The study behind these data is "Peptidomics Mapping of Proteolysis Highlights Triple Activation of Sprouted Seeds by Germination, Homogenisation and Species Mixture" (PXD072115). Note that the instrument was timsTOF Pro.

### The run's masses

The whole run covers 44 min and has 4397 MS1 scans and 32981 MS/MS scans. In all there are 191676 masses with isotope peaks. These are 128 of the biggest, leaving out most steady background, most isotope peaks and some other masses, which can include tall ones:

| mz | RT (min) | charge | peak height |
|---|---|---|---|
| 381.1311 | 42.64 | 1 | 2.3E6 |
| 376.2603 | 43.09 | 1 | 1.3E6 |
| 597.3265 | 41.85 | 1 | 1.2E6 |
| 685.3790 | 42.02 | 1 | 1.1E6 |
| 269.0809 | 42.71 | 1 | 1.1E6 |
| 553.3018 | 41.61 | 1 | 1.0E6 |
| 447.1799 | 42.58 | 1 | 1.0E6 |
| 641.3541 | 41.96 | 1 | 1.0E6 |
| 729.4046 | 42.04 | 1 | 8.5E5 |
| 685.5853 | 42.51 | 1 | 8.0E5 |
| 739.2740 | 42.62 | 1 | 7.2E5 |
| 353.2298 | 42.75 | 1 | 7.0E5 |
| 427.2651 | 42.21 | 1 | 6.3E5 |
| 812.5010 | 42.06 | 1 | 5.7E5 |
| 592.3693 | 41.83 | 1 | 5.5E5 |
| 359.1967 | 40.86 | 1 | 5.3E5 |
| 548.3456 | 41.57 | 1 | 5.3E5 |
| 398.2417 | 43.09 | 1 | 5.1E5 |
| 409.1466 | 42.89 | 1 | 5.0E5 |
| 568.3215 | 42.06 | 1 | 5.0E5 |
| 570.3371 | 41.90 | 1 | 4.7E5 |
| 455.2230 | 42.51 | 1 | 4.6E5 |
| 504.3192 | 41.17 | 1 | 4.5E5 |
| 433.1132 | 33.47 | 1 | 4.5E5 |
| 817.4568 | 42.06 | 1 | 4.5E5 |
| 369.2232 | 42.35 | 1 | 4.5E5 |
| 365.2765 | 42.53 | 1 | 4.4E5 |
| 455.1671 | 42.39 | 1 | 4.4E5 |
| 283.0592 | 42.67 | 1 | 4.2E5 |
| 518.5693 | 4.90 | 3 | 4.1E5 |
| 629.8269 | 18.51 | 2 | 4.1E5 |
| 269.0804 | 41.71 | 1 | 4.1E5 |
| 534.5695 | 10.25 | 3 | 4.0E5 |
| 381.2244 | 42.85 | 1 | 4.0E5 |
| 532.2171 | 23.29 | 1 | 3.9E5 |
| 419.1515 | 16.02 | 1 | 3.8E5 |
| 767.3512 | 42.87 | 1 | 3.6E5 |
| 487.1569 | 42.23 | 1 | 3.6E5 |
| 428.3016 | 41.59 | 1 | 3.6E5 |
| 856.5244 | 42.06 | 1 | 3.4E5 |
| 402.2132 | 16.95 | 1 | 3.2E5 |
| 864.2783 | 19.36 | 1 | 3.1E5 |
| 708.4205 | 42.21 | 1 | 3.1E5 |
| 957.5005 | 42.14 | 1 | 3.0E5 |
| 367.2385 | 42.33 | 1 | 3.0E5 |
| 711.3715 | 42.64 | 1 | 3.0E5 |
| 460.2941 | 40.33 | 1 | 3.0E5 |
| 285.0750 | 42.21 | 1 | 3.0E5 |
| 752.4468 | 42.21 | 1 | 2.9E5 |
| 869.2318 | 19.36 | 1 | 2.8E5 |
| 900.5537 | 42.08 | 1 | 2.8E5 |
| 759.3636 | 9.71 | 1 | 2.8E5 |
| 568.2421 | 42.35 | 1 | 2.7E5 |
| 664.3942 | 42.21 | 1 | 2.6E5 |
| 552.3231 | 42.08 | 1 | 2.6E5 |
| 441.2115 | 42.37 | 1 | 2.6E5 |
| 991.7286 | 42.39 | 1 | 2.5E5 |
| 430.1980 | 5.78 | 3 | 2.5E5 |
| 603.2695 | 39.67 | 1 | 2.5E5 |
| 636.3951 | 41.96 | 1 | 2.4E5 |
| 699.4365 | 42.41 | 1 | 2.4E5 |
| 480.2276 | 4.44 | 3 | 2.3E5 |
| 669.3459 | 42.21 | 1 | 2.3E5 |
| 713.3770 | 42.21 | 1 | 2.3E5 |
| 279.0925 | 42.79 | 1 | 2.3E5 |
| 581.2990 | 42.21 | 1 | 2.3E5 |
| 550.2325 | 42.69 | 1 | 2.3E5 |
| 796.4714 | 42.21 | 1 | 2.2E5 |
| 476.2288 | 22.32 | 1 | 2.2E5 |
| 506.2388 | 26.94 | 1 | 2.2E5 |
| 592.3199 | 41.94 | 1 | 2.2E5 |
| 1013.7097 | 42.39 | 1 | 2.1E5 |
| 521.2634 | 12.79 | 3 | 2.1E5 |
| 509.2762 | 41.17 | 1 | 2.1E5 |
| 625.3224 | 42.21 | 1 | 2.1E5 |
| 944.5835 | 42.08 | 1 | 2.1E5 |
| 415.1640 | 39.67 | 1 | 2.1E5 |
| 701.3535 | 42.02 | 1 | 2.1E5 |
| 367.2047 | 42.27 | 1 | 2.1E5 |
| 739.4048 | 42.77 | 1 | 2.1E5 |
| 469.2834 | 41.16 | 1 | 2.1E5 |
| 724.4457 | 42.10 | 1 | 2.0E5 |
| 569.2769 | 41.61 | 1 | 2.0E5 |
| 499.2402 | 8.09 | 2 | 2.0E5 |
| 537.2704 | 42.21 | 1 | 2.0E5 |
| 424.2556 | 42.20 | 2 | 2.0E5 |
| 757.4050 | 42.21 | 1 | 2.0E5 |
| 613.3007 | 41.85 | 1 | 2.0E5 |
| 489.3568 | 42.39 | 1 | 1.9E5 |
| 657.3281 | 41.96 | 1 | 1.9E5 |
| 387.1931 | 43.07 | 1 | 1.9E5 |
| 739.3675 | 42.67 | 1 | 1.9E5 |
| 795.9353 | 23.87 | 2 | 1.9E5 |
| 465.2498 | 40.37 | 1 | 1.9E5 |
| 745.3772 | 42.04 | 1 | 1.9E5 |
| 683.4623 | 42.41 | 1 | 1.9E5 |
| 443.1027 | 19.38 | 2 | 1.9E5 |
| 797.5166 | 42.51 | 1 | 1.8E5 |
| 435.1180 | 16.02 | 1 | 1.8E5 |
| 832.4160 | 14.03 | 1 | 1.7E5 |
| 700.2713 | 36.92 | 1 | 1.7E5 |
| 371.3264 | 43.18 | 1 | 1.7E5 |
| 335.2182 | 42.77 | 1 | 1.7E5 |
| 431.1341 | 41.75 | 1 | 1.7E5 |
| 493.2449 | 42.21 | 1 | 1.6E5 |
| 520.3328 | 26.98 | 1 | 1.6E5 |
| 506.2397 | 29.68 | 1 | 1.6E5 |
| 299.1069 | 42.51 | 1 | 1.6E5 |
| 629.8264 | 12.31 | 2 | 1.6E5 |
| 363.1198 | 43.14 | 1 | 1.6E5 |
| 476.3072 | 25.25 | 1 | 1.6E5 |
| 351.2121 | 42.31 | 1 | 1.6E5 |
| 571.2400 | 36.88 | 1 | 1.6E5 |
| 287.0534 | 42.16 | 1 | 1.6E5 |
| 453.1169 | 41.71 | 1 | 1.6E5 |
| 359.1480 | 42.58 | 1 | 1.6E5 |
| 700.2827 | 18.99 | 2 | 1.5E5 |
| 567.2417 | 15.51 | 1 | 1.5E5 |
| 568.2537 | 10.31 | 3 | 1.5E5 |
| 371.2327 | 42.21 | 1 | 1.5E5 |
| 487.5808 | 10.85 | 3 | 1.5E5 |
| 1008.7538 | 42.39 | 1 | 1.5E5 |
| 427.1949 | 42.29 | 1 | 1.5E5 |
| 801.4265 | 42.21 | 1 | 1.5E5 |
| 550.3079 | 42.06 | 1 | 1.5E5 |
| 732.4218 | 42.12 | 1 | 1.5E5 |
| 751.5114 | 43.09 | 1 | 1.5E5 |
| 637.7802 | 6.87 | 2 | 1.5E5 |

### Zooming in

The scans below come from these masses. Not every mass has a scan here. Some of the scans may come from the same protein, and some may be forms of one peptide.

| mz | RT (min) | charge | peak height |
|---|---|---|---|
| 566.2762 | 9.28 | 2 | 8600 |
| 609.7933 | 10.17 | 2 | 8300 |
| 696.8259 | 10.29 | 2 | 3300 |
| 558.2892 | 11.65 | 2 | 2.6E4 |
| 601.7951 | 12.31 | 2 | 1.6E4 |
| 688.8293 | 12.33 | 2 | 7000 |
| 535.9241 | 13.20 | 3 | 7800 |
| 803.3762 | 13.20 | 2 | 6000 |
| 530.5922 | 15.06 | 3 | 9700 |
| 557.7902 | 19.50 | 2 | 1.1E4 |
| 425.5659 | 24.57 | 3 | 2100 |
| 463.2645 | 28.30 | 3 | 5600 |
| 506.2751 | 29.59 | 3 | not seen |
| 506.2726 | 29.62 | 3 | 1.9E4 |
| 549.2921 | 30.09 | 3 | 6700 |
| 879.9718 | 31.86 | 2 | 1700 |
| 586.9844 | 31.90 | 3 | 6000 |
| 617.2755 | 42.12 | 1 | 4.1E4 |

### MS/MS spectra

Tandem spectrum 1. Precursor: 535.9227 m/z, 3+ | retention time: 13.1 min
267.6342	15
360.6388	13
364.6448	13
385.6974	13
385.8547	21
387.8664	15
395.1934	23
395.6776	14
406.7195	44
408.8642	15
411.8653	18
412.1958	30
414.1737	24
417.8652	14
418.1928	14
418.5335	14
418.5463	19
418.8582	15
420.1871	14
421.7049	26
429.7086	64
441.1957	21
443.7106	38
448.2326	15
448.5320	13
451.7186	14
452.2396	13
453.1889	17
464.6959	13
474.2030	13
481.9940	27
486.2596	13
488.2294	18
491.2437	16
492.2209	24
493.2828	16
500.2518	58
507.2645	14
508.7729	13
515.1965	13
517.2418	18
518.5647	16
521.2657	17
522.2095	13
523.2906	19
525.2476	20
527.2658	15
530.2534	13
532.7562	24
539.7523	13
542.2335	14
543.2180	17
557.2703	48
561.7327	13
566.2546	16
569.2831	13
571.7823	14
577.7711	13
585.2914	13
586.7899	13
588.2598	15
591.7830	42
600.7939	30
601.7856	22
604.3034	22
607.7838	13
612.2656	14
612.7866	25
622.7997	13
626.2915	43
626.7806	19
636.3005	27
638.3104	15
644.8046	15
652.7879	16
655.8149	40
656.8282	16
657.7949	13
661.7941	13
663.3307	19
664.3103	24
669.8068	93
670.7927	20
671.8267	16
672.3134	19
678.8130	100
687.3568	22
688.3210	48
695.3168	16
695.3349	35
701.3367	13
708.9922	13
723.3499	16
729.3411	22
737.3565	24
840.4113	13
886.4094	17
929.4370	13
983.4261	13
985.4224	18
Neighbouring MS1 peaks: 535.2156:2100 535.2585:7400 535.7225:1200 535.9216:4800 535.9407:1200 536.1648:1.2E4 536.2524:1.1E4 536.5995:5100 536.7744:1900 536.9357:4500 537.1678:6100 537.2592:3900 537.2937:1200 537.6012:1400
Annotated peaks:
ion	m/z
b3-H2O	395.19
b8(2+)	443.71
b9-H2O(2+)	491.24
b9(2+)	500.25
parent-NH3(3+)	530.25
b4	542.23
b10(2+)	557.27
b11-H2O(2+)	591.78
b11(2+)	600.79
b13-H2O(2+)	678.81
b14(2+)	737.36
b8	886.41
Interpretation: HM[Oxidation]KEGSSIINSSSVN
Probability: 55%
Lower-ranked matches: n/a

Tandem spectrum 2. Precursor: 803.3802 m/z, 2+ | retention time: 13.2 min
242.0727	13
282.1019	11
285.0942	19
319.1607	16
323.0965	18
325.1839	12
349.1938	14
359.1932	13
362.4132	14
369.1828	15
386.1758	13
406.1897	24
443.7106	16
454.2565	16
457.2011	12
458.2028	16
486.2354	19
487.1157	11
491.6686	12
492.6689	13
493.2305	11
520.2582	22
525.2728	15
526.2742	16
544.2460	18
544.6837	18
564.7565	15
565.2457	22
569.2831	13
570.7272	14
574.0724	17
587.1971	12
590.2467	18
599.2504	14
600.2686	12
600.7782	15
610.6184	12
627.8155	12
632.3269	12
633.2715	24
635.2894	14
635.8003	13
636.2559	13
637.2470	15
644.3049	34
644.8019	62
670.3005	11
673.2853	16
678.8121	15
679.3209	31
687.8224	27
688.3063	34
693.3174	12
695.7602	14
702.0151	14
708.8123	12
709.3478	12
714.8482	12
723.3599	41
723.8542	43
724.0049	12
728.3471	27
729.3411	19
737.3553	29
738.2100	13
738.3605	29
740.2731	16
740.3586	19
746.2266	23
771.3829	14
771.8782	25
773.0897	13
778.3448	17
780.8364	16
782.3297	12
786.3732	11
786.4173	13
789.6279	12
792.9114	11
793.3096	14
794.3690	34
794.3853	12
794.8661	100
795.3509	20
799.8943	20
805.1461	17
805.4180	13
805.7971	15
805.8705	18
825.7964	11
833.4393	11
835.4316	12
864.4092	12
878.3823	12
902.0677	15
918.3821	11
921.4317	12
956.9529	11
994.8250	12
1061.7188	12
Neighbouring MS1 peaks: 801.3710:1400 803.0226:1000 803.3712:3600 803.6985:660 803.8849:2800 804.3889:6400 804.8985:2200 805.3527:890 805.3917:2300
Annotated peaks:
ion	m/z
y3	319.16
y4	406.19
b8(2+)	443.71
y5	493.23
y6-NH3	590.25
b5	599.25
b11(2+)	600.78
b12-H2O(2+)	635.29
b12-NH3(2+)	635.80
b12(2+)	644.30
b13-H2O(2+)	678.81
b13(2+)	687.82
b14-H2O(2+)	728.35
b14(2+)	737.36
parent-CH4SO(2+)	771.38
parent-CH4SO(2+) 13C	771.88
parent-H2O(2+)	794.37
parent-NH3(2+)	794.87
y8	833.44
Interpretation: HM[Oxidation]KEGSSIINSSSVN
Probability: 98%
Lower-ranked matches: n/a

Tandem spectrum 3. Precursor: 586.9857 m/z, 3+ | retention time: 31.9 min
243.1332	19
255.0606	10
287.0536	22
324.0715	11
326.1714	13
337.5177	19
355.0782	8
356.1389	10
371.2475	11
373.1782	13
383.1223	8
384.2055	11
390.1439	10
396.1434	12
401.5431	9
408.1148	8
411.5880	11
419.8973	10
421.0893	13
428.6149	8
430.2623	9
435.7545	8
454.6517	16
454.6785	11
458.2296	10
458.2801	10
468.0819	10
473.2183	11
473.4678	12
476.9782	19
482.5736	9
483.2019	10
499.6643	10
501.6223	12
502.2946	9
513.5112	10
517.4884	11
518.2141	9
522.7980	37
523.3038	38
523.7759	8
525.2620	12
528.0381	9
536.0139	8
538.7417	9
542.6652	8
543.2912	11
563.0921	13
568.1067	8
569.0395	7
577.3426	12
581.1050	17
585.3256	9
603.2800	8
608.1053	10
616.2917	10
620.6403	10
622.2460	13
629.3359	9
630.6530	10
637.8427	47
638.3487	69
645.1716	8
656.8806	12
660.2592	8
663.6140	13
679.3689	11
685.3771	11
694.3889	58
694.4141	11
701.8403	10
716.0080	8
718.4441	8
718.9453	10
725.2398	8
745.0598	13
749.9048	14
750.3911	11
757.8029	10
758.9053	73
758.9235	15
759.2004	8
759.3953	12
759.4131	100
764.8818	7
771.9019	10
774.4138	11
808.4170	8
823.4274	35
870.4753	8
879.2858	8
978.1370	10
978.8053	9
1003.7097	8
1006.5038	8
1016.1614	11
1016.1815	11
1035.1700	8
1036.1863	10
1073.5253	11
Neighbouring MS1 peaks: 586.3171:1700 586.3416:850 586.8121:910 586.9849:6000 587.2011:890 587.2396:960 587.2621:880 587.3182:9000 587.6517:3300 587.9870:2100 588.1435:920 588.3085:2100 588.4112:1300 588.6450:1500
Annotated peaks:
ion	m/z
b2	243.13
EEIT internal	473.22
y8(2+)	522.80
y8(2+) 13C	523.30
y10-NH3(2+)	629.34
y10(2+)	637.84
y10(2+) 13C	638.35
y11-H2O(2+)	685.38
y11(2+)	694.39
y12-H2O(2+)	749.90
y12-NH3(2+)	750.39
y12(2+)	758.91
y13(2+)	823.43
Interpretation: IEEITEPQLERVFR
Probability: 90%
Lower-ranked matches: n/a

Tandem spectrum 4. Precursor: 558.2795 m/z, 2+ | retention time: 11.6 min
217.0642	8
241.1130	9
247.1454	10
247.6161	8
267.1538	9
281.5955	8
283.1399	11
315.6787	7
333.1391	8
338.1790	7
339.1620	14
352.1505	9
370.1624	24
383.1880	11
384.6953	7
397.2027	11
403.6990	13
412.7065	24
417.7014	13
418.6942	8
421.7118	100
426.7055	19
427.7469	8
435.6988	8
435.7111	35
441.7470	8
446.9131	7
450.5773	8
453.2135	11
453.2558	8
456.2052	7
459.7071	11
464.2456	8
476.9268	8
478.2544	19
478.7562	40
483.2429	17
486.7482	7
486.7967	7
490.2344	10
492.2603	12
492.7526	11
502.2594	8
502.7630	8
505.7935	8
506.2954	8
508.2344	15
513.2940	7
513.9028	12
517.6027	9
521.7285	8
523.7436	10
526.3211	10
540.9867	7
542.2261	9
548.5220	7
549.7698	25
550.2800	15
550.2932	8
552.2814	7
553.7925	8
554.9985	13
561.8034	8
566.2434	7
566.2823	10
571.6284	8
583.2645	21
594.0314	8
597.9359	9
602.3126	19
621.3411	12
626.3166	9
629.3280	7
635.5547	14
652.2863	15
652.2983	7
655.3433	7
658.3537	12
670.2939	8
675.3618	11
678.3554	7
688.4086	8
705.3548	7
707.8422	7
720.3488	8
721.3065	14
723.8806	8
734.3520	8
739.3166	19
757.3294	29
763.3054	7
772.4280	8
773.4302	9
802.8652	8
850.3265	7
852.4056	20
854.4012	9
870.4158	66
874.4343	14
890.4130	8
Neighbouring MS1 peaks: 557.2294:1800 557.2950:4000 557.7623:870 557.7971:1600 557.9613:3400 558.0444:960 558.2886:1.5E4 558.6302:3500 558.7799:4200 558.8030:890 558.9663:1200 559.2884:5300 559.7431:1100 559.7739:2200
Annotated peaks:
ion	m/z
a2	241.11
b7-H2O(2+)	370.16
b3	397.20
b8-H2O(2+)	426.71
b8(2+)	435.71
b9-H2O(2+)	483.24
b4-H2O	508.23
parent-NH3(2+)	549.77
b5-NH3	566.24
b5	583.26
b6-H2O	652.29
b6	670.29
b7-H2O	739.32
b7	757.33
b8-H2O	852.41
b8	870.42
Interpretation: HMKEGSSIIN
Probability: 99%
Lower-ranked matches: n/a

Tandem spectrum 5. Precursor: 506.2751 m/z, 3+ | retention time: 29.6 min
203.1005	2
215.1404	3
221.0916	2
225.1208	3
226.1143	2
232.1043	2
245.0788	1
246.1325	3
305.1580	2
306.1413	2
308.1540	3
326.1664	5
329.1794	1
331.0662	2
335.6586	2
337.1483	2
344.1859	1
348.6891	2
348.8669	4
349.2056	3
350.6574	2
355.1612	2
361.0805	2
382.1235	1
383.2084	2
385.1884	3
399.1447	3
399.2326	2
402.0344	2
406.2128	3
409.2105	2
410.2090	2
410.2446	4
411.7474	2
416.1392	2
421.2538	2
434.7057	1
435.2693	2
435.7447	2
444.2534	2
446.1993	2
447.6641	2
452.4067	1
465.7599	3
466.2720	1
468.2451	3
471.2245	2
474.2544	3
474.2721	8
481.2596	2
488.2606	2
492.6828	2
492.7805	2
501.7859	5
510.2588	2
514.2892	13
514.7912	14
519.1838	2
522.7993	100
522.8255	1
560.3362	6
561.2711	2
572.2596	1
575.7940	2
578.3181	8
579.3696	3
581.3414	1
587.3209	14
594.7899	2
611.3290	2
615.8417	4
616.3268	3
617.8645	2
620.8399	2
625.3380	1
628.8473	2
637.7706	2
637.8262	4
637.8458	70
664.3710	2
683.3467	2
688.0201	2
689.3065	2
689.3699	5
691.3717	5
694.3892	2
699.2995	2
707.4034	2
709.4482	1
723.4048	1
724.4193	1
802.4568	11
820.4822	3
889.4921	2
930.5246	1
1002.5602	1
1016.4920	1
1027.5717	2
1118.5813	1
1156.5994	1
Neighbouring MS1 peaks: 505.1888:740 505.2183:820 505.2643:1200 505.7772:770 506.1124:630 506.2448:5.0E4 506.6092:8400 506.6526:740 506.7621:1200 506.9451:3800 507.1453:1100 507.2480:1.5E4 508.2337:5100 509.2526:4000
Compared with scan 3, the neutral mass is about 242.13 Da lighter. Recurring here: scan 3's y8(2+), y10(2+) and y11(2+).
Annotated peaks:
ion	m/z
a2	215.14
b2-H2O	225.12
y2-NH3	305.16
b3-H2O	326.17
EPQ-H2O internal	337.15
b3	344.19
EPQ internal	355.16
LER internal	399.23
y6(2+)	410.24
y3	421.25
y7-NH3(2+)	465.76
EPQL internal	468.25
y7(2+)	474.27
y8-NH3(2+)	514.29
y8-NH3(2+) 13C	514.79
y8(2+)	522.80
y4-NH3	560.34
y9-H2O(2+)	578.32
y9(2+)	587.32
y10-H2O(2+)	628.85
y10(2+)	637.85
y5-NH3	689.37
y11(2+)	694.39
y6-NH3	802.46
y7-NH3	930.52
y8-NH3	1027.57
y9-NH3	1156.60
Interpretation: EITEPQLERVFR
Probability: 99%
Lower-ranked matches: n/a

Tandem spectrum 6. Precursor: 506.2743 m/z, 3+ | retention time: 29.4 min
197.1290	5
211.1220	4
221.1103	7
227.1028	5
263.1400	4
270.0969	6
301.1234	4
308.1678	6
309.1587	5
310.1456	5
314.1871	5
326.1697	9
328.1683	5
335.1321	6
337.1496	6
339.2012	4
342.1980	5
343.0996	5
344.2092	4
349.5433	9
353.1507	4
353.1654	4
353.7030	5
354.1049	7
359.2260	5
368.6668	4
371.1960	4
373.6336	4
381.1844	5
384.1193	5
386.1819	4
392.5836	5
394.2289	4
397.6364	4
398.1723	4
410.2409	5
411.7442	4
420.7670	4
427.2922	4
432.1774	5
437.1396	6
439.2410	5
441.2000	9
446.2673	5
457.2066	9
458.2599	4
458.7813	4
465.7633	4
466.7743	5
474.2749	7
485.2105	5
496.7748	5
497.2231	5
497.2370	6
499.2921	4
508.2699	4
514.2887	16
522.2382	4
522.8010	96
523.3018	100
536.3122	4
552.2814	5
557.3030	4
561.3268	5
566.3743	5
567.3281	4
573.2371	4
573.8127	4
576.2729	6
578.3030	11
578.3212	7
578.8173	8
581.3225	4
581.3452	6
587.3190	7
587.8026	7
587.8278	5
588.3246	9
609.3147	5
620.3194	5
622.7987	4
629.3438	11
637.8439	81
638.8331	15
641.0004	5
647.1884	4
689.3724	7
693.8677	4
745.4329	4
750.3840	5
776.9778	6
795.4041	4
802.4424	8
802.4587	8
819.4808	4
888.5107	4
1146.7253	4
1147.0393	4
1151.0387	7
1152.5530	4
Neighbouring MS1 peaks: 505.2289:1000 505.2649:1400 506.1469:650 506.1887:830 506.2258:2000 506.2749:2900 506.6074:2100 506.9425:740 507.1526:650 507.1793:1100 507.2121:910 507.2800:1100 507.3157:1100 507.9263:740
The same precursor as scan 5 and at about the same time. The peaks in common include that scan's y6(2+), y7(2+), y8(2+), y9(2+) and y10(2+).
Annotated peaks:
ion	m/z
b3-H2O	326.17
PQL internal	339.20
y5(2+)	353.70
y6(2+)	410.24
y7-NH3(2+)	465.76
y7(2+)	474.27
y8-NH3(2+)	514.29
y8(2+)	522.80
y8(2+) 13C	523.30
y9-H2O(2+)	578.32
y9-NH3(2+)	578.82
y9(2+)	587.32
y10(2+)	637.84
y5-NH3	689.37
y6-NH3	802.46
y6	819.48
Interpretation: EITEPQLERVFR
Probability: 99%
Lower-ranked matches: n/a

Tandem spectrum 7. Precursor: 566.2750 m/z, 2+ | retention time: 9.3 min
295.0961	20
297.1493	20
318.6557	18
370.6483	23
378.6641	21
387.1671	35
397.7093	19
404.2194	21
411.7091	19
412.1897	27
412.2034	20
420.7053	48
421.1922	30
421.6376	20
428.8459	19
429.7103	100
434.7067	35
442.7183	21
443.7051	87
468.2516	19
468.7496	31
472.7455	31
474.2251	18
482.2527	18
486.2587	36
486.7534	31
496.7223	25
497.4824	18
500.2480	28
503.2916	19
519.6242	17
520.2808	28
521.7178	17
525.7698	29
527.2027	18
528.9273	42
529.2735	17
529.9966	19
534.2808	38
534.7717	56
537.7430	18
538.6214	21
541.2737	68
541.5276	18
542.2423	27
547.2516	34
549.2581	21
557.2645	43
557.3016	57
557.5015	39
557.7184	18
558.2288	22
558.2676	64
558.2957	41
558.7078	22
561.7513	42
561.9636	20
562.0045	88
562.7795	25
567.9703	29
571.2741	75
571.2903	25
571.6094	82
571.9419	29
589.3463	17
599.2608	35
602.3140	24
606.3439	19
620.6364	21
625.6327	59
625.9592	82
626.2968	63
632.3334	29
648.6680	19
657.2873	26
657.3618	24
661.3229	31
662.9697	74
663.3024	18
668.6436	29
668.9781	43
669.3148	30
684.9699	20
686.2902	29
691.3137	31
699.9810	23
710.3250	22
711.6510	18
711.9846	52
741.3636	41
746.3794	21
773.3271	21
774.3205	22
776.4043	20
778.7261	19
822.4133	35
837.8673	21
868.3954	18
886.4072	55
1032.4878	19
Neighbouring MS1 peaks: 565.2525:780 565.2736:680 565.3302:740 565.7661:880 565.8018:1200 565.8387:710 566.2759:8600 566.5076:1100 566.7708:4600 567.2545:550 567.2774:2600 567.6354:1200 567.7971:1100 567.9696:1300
Relative to scan 4, the neutral mass is about 15.99 Da heavier. Moved by the same mass, divided by the ion's charge: that scan's b5 to 599.26, b6 to 686.29, b7 to 773.33, b8 to 886.41, b8(2+) to 443.71.
Annotated peaks:
ion	m/z
b7(2+)	387.17
b8-H2O(2+)	434.71
b8(2+)	443.71
b9(2+)	500.25
parent-CH4SO(2+)	534.28
b4	542.24
parent-H2O(2+)	557.26
b5	599.26
b6	686.29
b7	773.33
b8-CH4SO	822.41
b8-H2O	868.40
b8	886.41
Interpretation: HM[Oxidation]KEGSSIIN
Probability: 60%
Lower-ranked matches: n/a

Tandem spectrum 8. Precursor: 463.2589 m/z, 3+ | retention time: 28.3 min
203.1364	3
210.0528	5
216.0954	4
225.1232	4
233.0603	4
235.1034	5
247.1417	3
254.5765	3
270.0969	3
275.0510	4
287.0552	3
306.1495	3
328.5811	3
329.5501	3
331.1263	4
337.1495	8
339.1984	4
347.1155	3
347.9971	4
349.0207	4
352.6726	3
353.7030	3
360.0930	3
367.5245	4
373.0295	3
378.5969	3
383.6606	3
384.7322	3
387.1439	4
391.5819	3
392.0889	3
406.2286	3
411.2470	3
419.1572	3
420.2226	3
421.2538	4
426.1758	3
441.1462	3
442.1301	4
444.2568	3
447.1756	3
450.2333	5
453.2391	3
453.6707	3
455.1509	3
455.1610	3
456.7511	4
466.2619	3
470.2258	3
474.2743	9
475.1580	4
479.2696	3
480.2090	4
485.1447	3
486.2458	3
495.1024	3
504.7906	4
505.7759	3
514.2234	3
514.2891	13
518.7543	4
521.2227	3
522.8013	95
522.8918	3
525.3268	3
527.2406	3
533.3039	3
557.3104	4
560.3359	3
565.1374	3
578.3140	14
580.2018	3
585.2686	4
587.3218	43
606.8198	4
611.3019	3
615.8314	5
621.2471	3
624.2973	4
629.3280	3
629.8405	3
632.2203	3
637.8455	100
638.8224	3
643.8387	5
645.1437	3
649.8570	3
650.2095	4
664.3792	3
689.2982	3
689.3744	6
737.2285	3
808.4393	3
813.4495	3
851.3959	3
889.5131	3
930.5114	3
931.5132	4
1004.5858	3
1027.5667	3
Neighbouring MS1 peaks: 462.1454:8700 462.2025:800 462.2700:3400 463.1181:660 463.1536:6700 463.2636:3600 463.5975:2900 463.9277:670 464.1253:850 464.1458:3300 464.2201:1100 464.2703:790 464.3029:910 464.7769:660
Against scan 6, the neutral mass is about 129.05 Da lighter. The peaks in common include that scan's y5(2+), y7(2+), y8(2+), y9(2+) and y10(2+).
Annotated peaks:
ion	m/z
VF internal	247.14
y5(2+)	353.70
y3	421.25
y7(2+)	474.27
y8-NH3(2+)	514.29
y8(2+)	522.80
y9-H2O(2+)	578.31
y9(2+)	587.32
y10-NH3(2+)	629.33
y10(2+)	637.85
y5-NH3	689.37
y7-NH3	930.51
y8-NH3	1027.57
Interpretation: ITEPQLERVFR
Probability: 99%
Lower-ranked matches: n/a

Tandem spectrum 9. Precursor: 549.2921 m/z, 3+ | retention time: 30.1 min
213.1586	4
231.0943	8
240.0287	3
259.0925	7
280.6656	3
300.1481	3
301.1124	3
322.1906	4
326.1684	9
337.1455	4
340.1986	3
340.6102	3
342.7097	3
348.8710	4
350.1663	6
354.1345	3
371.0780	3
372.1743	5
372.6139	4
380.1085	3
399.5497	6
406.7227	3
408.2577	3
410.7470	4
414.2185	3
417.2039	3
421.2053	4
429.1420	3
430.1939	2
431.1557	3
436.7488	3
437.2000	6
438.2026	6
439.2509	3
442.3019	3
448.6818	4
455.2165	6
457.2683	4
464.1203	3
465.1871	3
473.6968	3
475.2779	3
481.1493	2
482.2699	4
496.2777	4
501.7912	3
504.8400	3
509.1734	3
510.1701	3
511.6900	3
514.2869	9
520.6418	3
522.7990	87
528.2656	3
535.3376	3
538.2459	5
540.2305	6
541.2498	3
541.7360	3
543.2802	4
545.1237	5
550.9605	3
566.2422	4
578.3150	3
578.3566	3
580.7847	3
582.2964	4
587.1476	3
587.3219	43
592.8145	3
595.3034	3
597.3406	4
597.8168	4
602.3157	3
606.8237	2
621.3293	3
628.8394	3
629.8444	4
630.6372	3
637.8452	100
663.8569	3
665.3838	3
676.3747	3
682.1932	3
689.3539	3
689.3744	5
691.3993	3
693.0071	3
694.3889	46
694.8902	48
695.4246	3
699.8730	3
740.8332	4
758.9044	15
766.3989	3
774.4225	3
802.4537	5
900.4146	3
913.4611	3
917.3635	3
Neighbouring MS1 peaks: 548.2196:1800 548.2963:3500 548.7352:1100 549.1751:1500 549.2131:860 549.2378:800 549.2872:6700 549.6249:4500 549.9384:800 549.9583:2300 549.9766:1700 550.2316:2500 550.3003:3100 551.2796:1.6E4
Against scan 3, this peptide measures about 113.08 Da lighter. Shared peaks include scan 3's y8(2+), y10(2+), y11(2+) and y12(2+).
Annotated peaks:
ion	m/z
a2	231.09
b2	259.09
y4-NH3(2+)	280.67
y2	322.19
b3	372.17
b4-H2O	455.22
y8-NH3(2+)	514.29
y8(2+)	522.80
parent-H2O(3+)	543.28
y9-H2O(2+)	578.32
y9(2+)	587.32
y10-H2O(2+)	628.84
y10(2+)	637.85
y5-NH3	689.37
y11(2+)	694.39
y11(2+) 13C	694.89
y12(2+)	758.90
y6-NH3	802.45
Interpretation: EEITEPQLERVFR
Probability: 99%
Lower-ranked matches: n/a

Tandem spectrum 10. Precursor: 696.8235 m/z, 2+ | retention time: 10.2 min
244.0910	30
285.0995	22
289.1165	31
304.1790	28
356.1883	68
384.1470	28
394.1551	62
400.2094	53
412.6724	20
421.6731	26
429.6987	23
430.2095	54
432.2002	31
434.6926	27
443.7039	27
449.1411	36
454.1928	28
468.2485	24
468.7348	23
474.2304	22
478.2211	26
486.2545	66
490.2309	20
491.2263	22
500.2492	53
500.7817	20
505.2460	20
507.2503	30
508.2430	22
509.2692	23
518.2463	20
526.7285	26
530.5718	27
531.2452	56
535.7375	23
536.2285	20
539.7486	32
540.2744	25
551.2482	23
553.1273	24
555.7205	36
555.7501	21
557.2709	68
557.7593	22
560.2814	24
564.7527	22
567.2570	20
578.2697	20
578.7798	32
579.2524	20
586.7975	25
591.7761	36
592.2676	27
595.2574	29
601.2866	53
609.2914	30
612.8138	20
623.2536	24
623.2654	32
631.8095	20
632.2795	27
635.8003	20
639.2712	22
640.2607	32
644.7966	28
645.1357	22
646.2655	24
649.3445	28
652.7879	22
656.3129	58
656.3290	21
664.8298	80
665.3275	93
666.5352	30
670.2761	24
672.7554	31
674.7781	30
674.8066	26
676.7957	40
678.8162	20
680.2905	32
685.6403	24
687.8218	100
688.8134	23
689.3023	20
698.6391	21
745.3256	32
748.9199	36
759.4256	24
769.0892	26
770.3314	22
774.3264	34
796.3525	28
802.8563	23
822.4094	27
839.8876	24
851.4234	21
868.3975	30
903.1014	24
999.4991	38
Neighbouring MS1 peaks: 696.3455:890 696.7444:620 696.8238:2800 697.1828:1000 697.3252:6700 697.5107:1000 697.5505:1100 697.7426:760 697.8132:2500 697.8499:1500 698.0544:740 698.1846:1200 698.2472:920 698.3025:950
Annotated peaks:
ion	m/z
b2	285.10
y4	394.16
b8(2+)	443.70
b9(2+)	500.25
y5	507.25
b10(2+)	557.27
b11-H2O(2+)	591.78
b11-NH3(2+)	592.27
b12-NH3(2+)	635.80
parent-H2O(2+)	687.82
b8-CH4SO	822.41
y9	851.42
b8-H2O	868.40
b9	999.50
Interpretation: HM[Oxidation]KEGSSIINSSS
Probability: 40%
Lower-ranked matches: n/a

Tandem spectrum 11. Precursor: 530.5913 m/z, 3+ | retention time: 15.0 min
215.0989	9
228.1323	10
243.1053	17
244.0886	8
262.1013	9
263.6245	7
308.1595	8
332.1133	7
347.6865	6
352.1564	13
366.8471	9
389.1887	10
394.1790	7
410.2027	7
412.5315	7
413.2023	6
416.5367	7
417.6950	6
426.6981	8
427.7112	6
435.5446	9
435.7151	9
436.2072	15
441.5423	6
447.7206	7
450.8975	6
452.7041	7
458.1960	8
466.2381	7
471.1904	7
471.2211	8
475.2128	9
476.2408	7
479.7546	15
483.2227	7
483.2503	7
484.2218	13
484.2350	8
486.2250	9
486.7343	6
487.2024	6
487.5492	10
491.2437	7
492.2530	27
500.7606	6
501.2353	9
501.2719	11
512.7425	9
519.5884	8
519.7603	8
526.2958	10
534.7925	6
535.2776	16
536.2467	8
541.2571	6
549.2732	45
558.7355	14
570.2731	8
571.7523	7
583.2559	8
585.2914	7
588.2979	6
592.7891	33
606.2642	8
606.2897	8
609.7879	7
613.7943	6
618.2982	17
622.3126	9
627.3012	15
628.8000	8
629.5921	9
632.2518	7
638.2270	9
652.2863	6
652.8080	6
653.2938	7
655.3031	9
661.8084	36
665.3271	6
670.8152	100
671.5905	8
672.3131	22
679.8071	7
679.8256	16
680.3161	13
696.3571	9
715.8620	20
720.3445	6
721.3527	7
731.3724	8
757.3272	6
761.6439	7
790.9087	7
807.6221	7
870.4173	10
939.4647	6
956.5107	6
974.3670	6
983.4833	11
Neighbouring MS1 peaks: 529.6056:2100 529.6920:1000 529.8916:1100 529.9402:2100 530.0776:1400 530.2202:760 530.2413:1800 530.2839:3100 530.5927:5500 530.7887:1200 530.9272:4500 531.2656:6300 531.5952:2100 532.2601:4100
Relative to scan 2, this peptide measures about 15.99 Da lighter. Shifted by that mass, divided by the ion's charge: scan 2's b5 to 583.26, b8(2+) to 435.72, b11(2+) to 592.79, b13(2+) to 679.83.
Annotated peaks:
ion	m/z
y2-NH3	215.10
SSS internal	262.10
b4(2+)	263.62
b8-H2O(2+)	426.70
b8(2+)	435.72
y5-H2O	475.21
b9-H2O(2+)	483.25
b9(2+)	492.25
b10(2+)	549.27
b5	583.26
b11(2+)	592.79
b12-H2O(2+)	627.30
b6-H2O	652.29
y13-NH3(2+)	652.81
b13-H2O(2+)	670.82
b13(2+)	679.83
y7	720.34
b7	757.33
b8	870.42
b9	983.48
Interpretation: HMKEGSSIINSSSVN
Probability: 99%
Lower-ranked matches: n/a

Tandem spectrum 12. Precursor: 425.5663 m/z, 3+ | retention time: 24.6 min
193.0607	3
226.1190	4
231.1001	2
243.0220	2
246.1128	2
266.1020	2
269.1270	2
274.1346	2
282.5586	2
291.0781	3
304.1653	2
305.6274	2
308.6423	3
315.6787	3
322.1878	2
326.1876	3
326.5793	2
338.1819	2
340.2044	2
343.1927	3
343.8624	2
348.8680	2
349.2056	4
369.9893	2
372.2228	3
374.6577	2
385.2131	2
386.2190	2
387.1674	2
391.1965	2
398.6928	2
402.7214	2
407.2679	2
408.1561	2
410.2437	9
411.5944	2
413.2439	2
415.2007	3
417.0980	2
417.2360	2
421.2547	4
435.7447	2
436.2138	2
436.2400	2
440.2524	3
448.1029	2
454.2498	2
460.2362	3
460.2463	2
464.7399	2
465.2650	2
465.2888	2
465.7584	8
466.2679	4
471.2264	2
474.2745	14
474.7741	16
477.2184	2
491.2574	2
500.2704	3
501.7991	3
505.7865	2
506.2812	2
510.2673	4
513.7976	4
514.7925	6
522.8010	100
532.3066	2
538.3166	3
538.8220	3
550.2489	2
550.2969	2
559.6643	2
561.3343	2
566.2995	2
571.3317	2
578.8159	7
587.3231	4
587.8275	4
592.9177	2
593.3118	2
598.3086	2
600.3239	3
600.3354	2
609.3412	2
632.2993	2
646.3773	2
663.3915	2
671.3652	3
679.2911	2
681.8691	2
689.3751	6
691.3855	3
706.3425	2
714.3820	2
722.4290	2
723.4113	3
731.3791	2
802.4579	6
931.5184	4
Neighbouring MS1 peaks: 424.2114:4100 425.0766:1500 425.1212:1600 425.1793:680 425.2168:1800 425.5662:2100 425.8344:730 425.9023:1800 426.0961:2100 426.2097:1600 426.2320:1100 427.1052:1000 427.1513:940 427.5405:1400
Compared with scan 8, this peptide measures about 113.08 Da lighter. The peaks in common include that scan's y3, y7(2+), y8(2+) and y9(2+).
Annotated peaks:
ion	m/z
PQ internal	226.12
b2	231.10
y2	322.19
y8(3+)	348.87
y6(2+)	410.24
y3	421.25
y7-H2O(2+)	465.27
y7-NH3(2+)	465.76
y7(2+)	474.27
y7(2+) 13C	474.77
y8-H2O(2+)	513.80
y8(2+)	522.80
y9-NH3(2+)	578.82
y9(2+)	587.32
y9(2+) 13C	587.83
y5-NH3	689.38
PQLERV internal	723.41
y6-NH3	802.46
Interpretation: TEPQLERVFR
Probability: 99%
Lower-ranked matches: n/a

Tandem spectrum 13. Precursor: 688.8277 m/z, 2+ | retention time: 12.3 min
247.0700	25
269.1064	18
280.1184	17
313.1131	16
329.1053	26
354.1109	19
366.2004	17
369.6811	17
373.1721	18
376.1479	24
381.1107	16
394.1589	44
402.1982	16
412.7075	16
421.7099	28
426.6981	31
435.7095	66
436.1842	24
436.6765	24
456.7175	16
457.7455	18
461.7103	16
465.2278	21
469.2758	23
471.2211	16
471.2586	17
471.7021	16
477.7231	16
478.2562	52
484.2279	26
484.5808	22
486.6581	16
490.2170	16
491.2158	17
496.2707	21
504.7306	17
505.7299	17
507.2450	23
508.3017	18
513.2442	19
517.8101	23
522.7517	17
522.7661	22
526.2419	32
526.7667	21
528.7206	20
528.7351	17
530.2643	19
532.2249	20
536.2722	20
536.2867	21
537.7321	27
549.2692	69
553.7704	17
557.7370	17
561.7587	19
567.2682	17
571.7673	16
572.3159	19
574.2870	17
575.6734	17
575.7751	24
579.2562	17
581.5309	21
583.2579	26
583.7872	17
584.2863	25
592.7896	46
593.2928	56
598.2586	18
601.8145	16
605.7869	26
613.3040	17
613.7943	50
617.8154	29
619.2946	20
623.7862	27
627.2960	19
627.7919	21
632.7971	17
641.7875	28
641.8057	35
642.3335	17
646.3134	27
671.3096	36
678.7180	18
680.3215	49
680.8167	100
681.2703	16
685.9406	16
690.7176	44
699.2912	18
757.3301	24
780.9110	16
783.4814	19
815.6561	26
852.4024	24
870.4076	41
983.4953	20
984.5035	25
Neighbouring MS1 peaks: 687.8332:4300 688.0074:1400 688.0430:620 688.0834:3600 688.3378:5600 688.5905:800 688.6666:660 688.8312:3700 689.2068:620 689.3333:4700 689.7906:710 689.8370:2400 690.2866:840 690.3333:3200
Compared with scan 11, this peptide measures about 213.11 Da lighter. The peaks in common include scan 11's b5, b7, b8, b8(2+), b9, b10(2+) and b11(2+). Shifted by that mass: that scan's y7 to 507.25 (y5 here).
Annotated peaks:
ion	m/z
b2	269.11
y3	280.12
y4-H2O	376.15
y4	394.16
KEGS internal	402.20
b8-H2O(2+)	426.70
b8(2+)	435.71
y5-NH3	490.22
y5	507.25
b4	526.24
b10(2+)	549.27
b5	583.26
b11-H2O(2+)	583.79
b11-NH3(2+)	584.29
b11(2+)	592.79
b11(2+) 13C	593.29
b12-H2O(2+)	627.30
b12-NH3(2+)	627.79
parent-NH3(2+)	680.32
b7	757.33
b8-H2O	852.40
b8	870.41
b9	983.50
Interpretation: HMKEGSSIINSSS
Probability: 99%
Lower-ranked matches: n/a

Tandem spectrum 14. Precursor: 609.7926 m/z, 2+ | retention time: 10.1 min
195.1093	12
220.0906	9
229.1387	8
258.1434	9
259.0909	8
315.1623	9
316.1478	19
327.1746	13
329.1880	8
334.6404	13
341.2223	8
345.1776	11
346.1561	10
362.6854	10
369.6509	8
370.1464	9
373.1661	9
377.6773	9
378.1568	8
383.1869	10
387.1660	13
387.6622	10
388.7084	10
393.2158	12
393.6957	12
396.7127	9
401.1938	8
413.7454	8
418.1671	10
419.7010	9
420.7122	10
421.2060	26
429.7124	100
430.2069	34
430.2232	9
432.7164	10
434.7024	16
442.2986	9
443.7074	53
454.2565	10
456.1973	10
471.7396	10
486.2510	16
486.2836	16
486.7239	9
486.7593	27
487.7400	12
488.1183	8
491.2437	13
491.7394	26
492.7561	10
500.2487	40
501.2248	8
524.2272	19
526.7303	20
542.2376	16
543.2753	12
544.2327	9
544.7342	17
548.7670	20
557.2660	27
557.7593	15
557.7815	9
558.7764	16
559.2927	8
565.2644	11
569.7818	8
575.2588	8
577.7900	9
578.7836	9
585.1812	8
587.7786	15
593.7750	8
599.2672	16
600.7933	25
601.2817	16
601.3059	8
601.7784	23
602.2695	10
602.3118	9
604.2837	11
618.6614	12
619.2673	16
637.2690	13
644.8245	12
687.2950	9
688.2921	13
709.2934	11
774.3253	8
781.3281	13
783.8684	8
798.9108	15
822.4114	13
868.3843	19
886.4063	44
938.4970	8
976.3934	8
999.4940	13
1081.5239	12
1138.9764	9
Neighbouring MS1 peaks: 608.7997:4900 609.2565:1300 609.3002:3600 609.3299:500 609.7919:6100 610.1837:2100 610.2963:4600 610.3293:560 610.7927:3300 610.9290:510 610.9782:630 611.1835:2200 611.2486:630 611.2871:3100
Annotated peaks:
ion	m/z
y2	220.09
y3-H2O	315.16
y3-NH3	316.15
b6-H2O(2+)	334.64
GSSI internal	345.18
b7-H2O(2+)	378.16
b7(2+)	387.17
b8-H2O(2+)	434.70
b8(2+)	443.71
b9-H2O(2+)	491.24
b9-NH3(2+)	491.74
b9(2+)	500.25
b4-H2O	524.23
b4	542.24
b10-NH3(2+)	548.77
b10(2+)	557.27
parent-CH4SO(2+)	577.79
b5	599.27
parent-H2O(2+)	600.79
parent-NH3(2+)	601.28
parent-NH3(2+) 13C	601.78
y6-H2O	602.31
b8-CH4SO	822.41
b8-H2O	868.38
b8	886.41
b9	999.49
y10	1081.52
Interpretation: HM[Oxidation]KEGSSIINS
Probability: 99%
Lower-ranked matches: n/a

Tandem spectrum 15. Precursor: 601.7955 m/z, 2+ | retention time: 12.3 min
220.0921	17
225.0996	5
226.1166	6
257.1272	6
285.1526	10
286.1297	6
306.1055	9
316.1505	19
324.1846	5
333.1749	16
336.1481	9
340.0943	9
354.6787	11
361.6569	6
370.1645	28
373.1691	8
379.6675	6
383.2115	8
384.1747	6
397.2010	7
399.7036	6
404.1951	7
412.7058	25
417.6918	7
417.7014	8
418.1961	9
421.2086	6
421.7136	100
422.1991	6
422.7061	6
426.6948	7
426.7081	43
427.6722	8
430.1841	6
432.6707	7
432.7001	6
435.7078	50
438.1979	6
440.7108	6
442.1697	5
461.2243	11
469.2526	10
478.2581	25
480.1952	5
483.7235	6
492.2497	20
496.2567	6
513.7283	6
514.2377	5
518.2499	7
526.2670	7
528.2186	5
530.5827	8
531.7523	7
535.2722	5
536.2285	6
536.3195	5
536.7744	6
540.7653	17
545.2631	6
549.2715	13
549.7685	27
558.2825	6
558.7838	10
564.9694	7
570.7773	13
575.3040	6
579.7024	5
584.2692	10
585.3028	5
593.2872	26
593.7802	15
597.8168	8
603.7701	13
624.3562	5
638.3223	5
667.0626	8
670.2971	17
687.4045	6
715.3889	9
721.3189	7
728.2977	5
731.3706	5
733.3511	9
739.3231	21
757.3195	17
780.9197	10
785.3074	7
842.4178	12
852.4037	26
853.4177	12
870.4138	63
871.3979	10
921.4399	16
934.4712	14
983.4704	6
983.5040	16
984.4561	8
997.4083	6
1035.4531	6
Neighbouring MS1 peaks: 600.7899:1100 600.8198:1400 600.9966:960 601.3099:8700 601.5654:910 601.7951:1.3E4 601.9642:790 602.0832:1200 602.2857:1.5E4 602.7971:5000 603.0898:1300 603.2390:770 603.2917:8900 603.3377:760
Relative to scan 14, the neutral mass is about 15.99 Da lighter. Shared peaks include scan 14's y2. Moved by the same mass, divided by the ion's charge: that scan's b8 to 870.41, b8(2+) to 435.71, b9 to 983.50, b9(2+) to 492.25, b10(2+) to 549.27.
Annotated peaks:
ion	m/z
y2	220.09
y3-NH3	316.15
y3	333.17
b7-H2O(2+)	370.16
b3	397.20
b8-H2O(2+)	426.71
b8(2+)	435.71
b9(2+)	492.25
b10-NH3(2+)	540.77
b10(2+)	549.27
parent-NH3(2+)	593.29
b6	670.30
b7-H2O	739.32
b7	757.32
a8	842.42
b8-H2O	852.40
b8	870.41
y9	934.47
b9	983.50
Interpretation: HMKEGSSIINS
Probability: 99%
Lower-ranked matches: n/a

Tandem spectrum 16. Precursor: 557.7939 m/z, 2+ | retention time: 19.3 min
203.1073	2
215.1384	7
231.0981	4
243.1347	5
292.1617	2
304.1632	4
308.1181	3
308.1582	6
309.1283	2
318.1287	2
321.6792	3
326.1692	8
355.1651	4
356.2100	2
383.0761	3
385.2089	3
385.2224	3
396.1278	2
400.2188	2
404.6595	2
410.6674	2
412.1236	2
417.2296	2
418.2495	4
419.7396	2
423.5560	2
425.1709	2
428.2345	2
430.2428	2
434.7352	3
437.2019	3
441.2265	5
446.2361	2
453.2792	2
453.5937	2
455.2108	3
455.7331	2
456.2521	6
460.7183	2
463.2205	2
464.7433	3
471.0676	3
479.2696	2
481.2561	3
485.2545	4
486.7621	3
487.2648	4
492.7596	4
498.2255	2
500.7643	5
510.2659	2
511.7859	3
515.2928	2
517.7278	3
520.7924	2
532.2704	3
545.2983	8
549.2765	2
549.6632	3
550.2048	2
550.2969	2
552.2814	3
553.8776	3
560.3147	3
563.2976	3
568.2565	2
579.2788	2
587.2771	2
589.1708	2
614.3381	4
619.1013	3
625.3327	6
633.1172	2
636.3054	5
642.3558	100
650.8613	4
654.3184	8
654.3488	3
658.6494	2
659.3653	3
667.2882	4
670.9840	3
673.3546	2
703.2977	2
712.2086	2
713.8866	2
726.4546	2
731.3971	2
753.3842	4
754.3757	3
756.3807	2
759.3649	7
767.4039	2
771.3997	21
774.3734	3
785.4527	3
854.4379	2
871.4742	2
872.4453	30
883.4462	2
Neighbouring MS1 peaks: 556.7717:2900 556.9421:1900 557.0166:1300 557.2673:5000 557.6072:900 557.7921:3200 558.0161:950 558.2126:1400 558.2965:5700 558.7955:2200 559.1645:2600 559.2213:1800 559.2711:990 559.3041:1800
Annotated peaks:
ion	m/z
a2	215.14
TE internal	231.10
b2	243.13
y2	304.16
y5(2+)	321.68
b3-H2O	326.17
y3-NH3	400.22
b4-H2O	455.21
y4	545.30
parent-NH3(2+)	549.28
y5-NH3	625.33
y5	642.36
y6-H2O	753.38
y6-NH3	754.38
y6	771.40
y7-H2O	854.44
y7	872.45
Interpretation: EITEPQLER
Probability: 99%
Lower-ranked matches: n/a

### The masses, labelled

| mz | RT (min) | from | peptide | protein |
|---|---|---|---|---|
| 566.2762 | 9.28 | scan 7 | HM[Oxidation]KEGSSIIN (uncertain) | NADPH-dependent aldehyde reductase 1, chloroplastic-like (A0A1S2YP40), if the peptide is right |
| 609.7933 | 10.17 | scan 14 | HM[Oxidation]KEGSSIINS | NADPH-dependent aldehyde reductase 1, chloroplastic-like (A0A1S2YP40) |
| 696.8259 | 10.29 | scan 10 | HM[Oxidation]KEGSSIINSSS (only a guess) | NADPH-dependent aldehyde reductase 1, chloroplastic-like (A0A1S2YP40), if the peptide is right |
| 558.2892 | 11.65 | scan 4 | HMKEGSSIIN | NADPH-dependent aldehyde reductase 1, chloroplastic-like (A0A1S2YP40) |
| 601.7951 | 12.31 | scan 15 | HMKEGSSIINS | NADPH-dependent aldehyde reductase 1, chloroplastic-like (A0A1S2YP40) |
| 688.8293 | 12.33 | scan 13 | HMKEGSSIINSSS | NADPH-dependent aldehyde reductase 1, chloroplastic-like (A0A1S2YP40) |
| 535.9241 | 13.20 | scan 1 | HM[Oxidation]KEGSSIINSSSVN (uncertain) | NADPH-dependent aldehyde reductase 1, chloroplastic-like (A0A1S2YP40), if the peptide is right |
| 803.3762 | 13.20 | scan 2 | HM[Oxidation]KEGSSIINSSSVN | NADPH-dependent aldehyde reductase 1, chloroplastic-like (A0A1S2YP40) |
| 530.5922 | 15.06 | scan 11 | HMKEGSSIINSSSVN | NADPH-dependent aldehyde reductase 1, chloroplastic-like (A0A1S2YP40) |
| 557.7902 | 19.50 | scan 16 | EITEPQLER | NADPH-dependent aldehyde reductase 1, chloroplastic-like (A0A1S2YP40) |
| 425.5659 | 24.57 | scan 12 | TEPQLERVFR | NADPH-dependent aldehyde reductase 1, chloroplastic-like (A0A1S2YP40) |
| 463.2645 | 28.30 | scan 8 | ITEPQLERVFR | NADPH-dependent aldehyde reductase 1, chloroplastic-like (A0A1S2YP40) |
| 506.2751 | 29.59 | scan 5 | EITEPQLERVFR | NADPH-dependent aldehyde reductase 1, chloroplastic-like (A0A1S2YP40) |
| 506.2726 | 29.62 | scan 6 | EITEPQLERVFR | NADPH-dependent aldehyde reductase 1, chloroplastic-like (A0A1S2YP40) |
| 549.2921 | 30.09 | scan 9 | EEITEPQLERVFR | NADPH-dependent aldehyde reductase 1, chloroplastic-like (A0A1S2YP40) |
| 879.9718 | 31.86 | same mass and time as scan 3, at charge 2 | IEEITEPQLERVFR | NADPH-dependent aldehyde reductase 1, chloroplastic-like (A0A1S2YP40) |
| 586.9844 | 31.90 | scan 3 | IEEITEPQLERVFR | NADPH-dependent aldehyde reductase 1, chloroplastic-like (A0A1S2YP40) |
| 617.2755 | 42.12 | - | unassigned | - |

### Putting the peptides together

- Scans 2, 3, 4, 5, 6, 8, 9, 11, 12, 13, 14, 15 and 16: 10 peptides of NADPH-dependent aldehyde reductase 1, chloroplastic-like (LOC101505375, A0A1S2YP40). These scans cover residues 143-156 and 172-186 of its 293 residues. Scans 1, 7 and 10 may belong here too.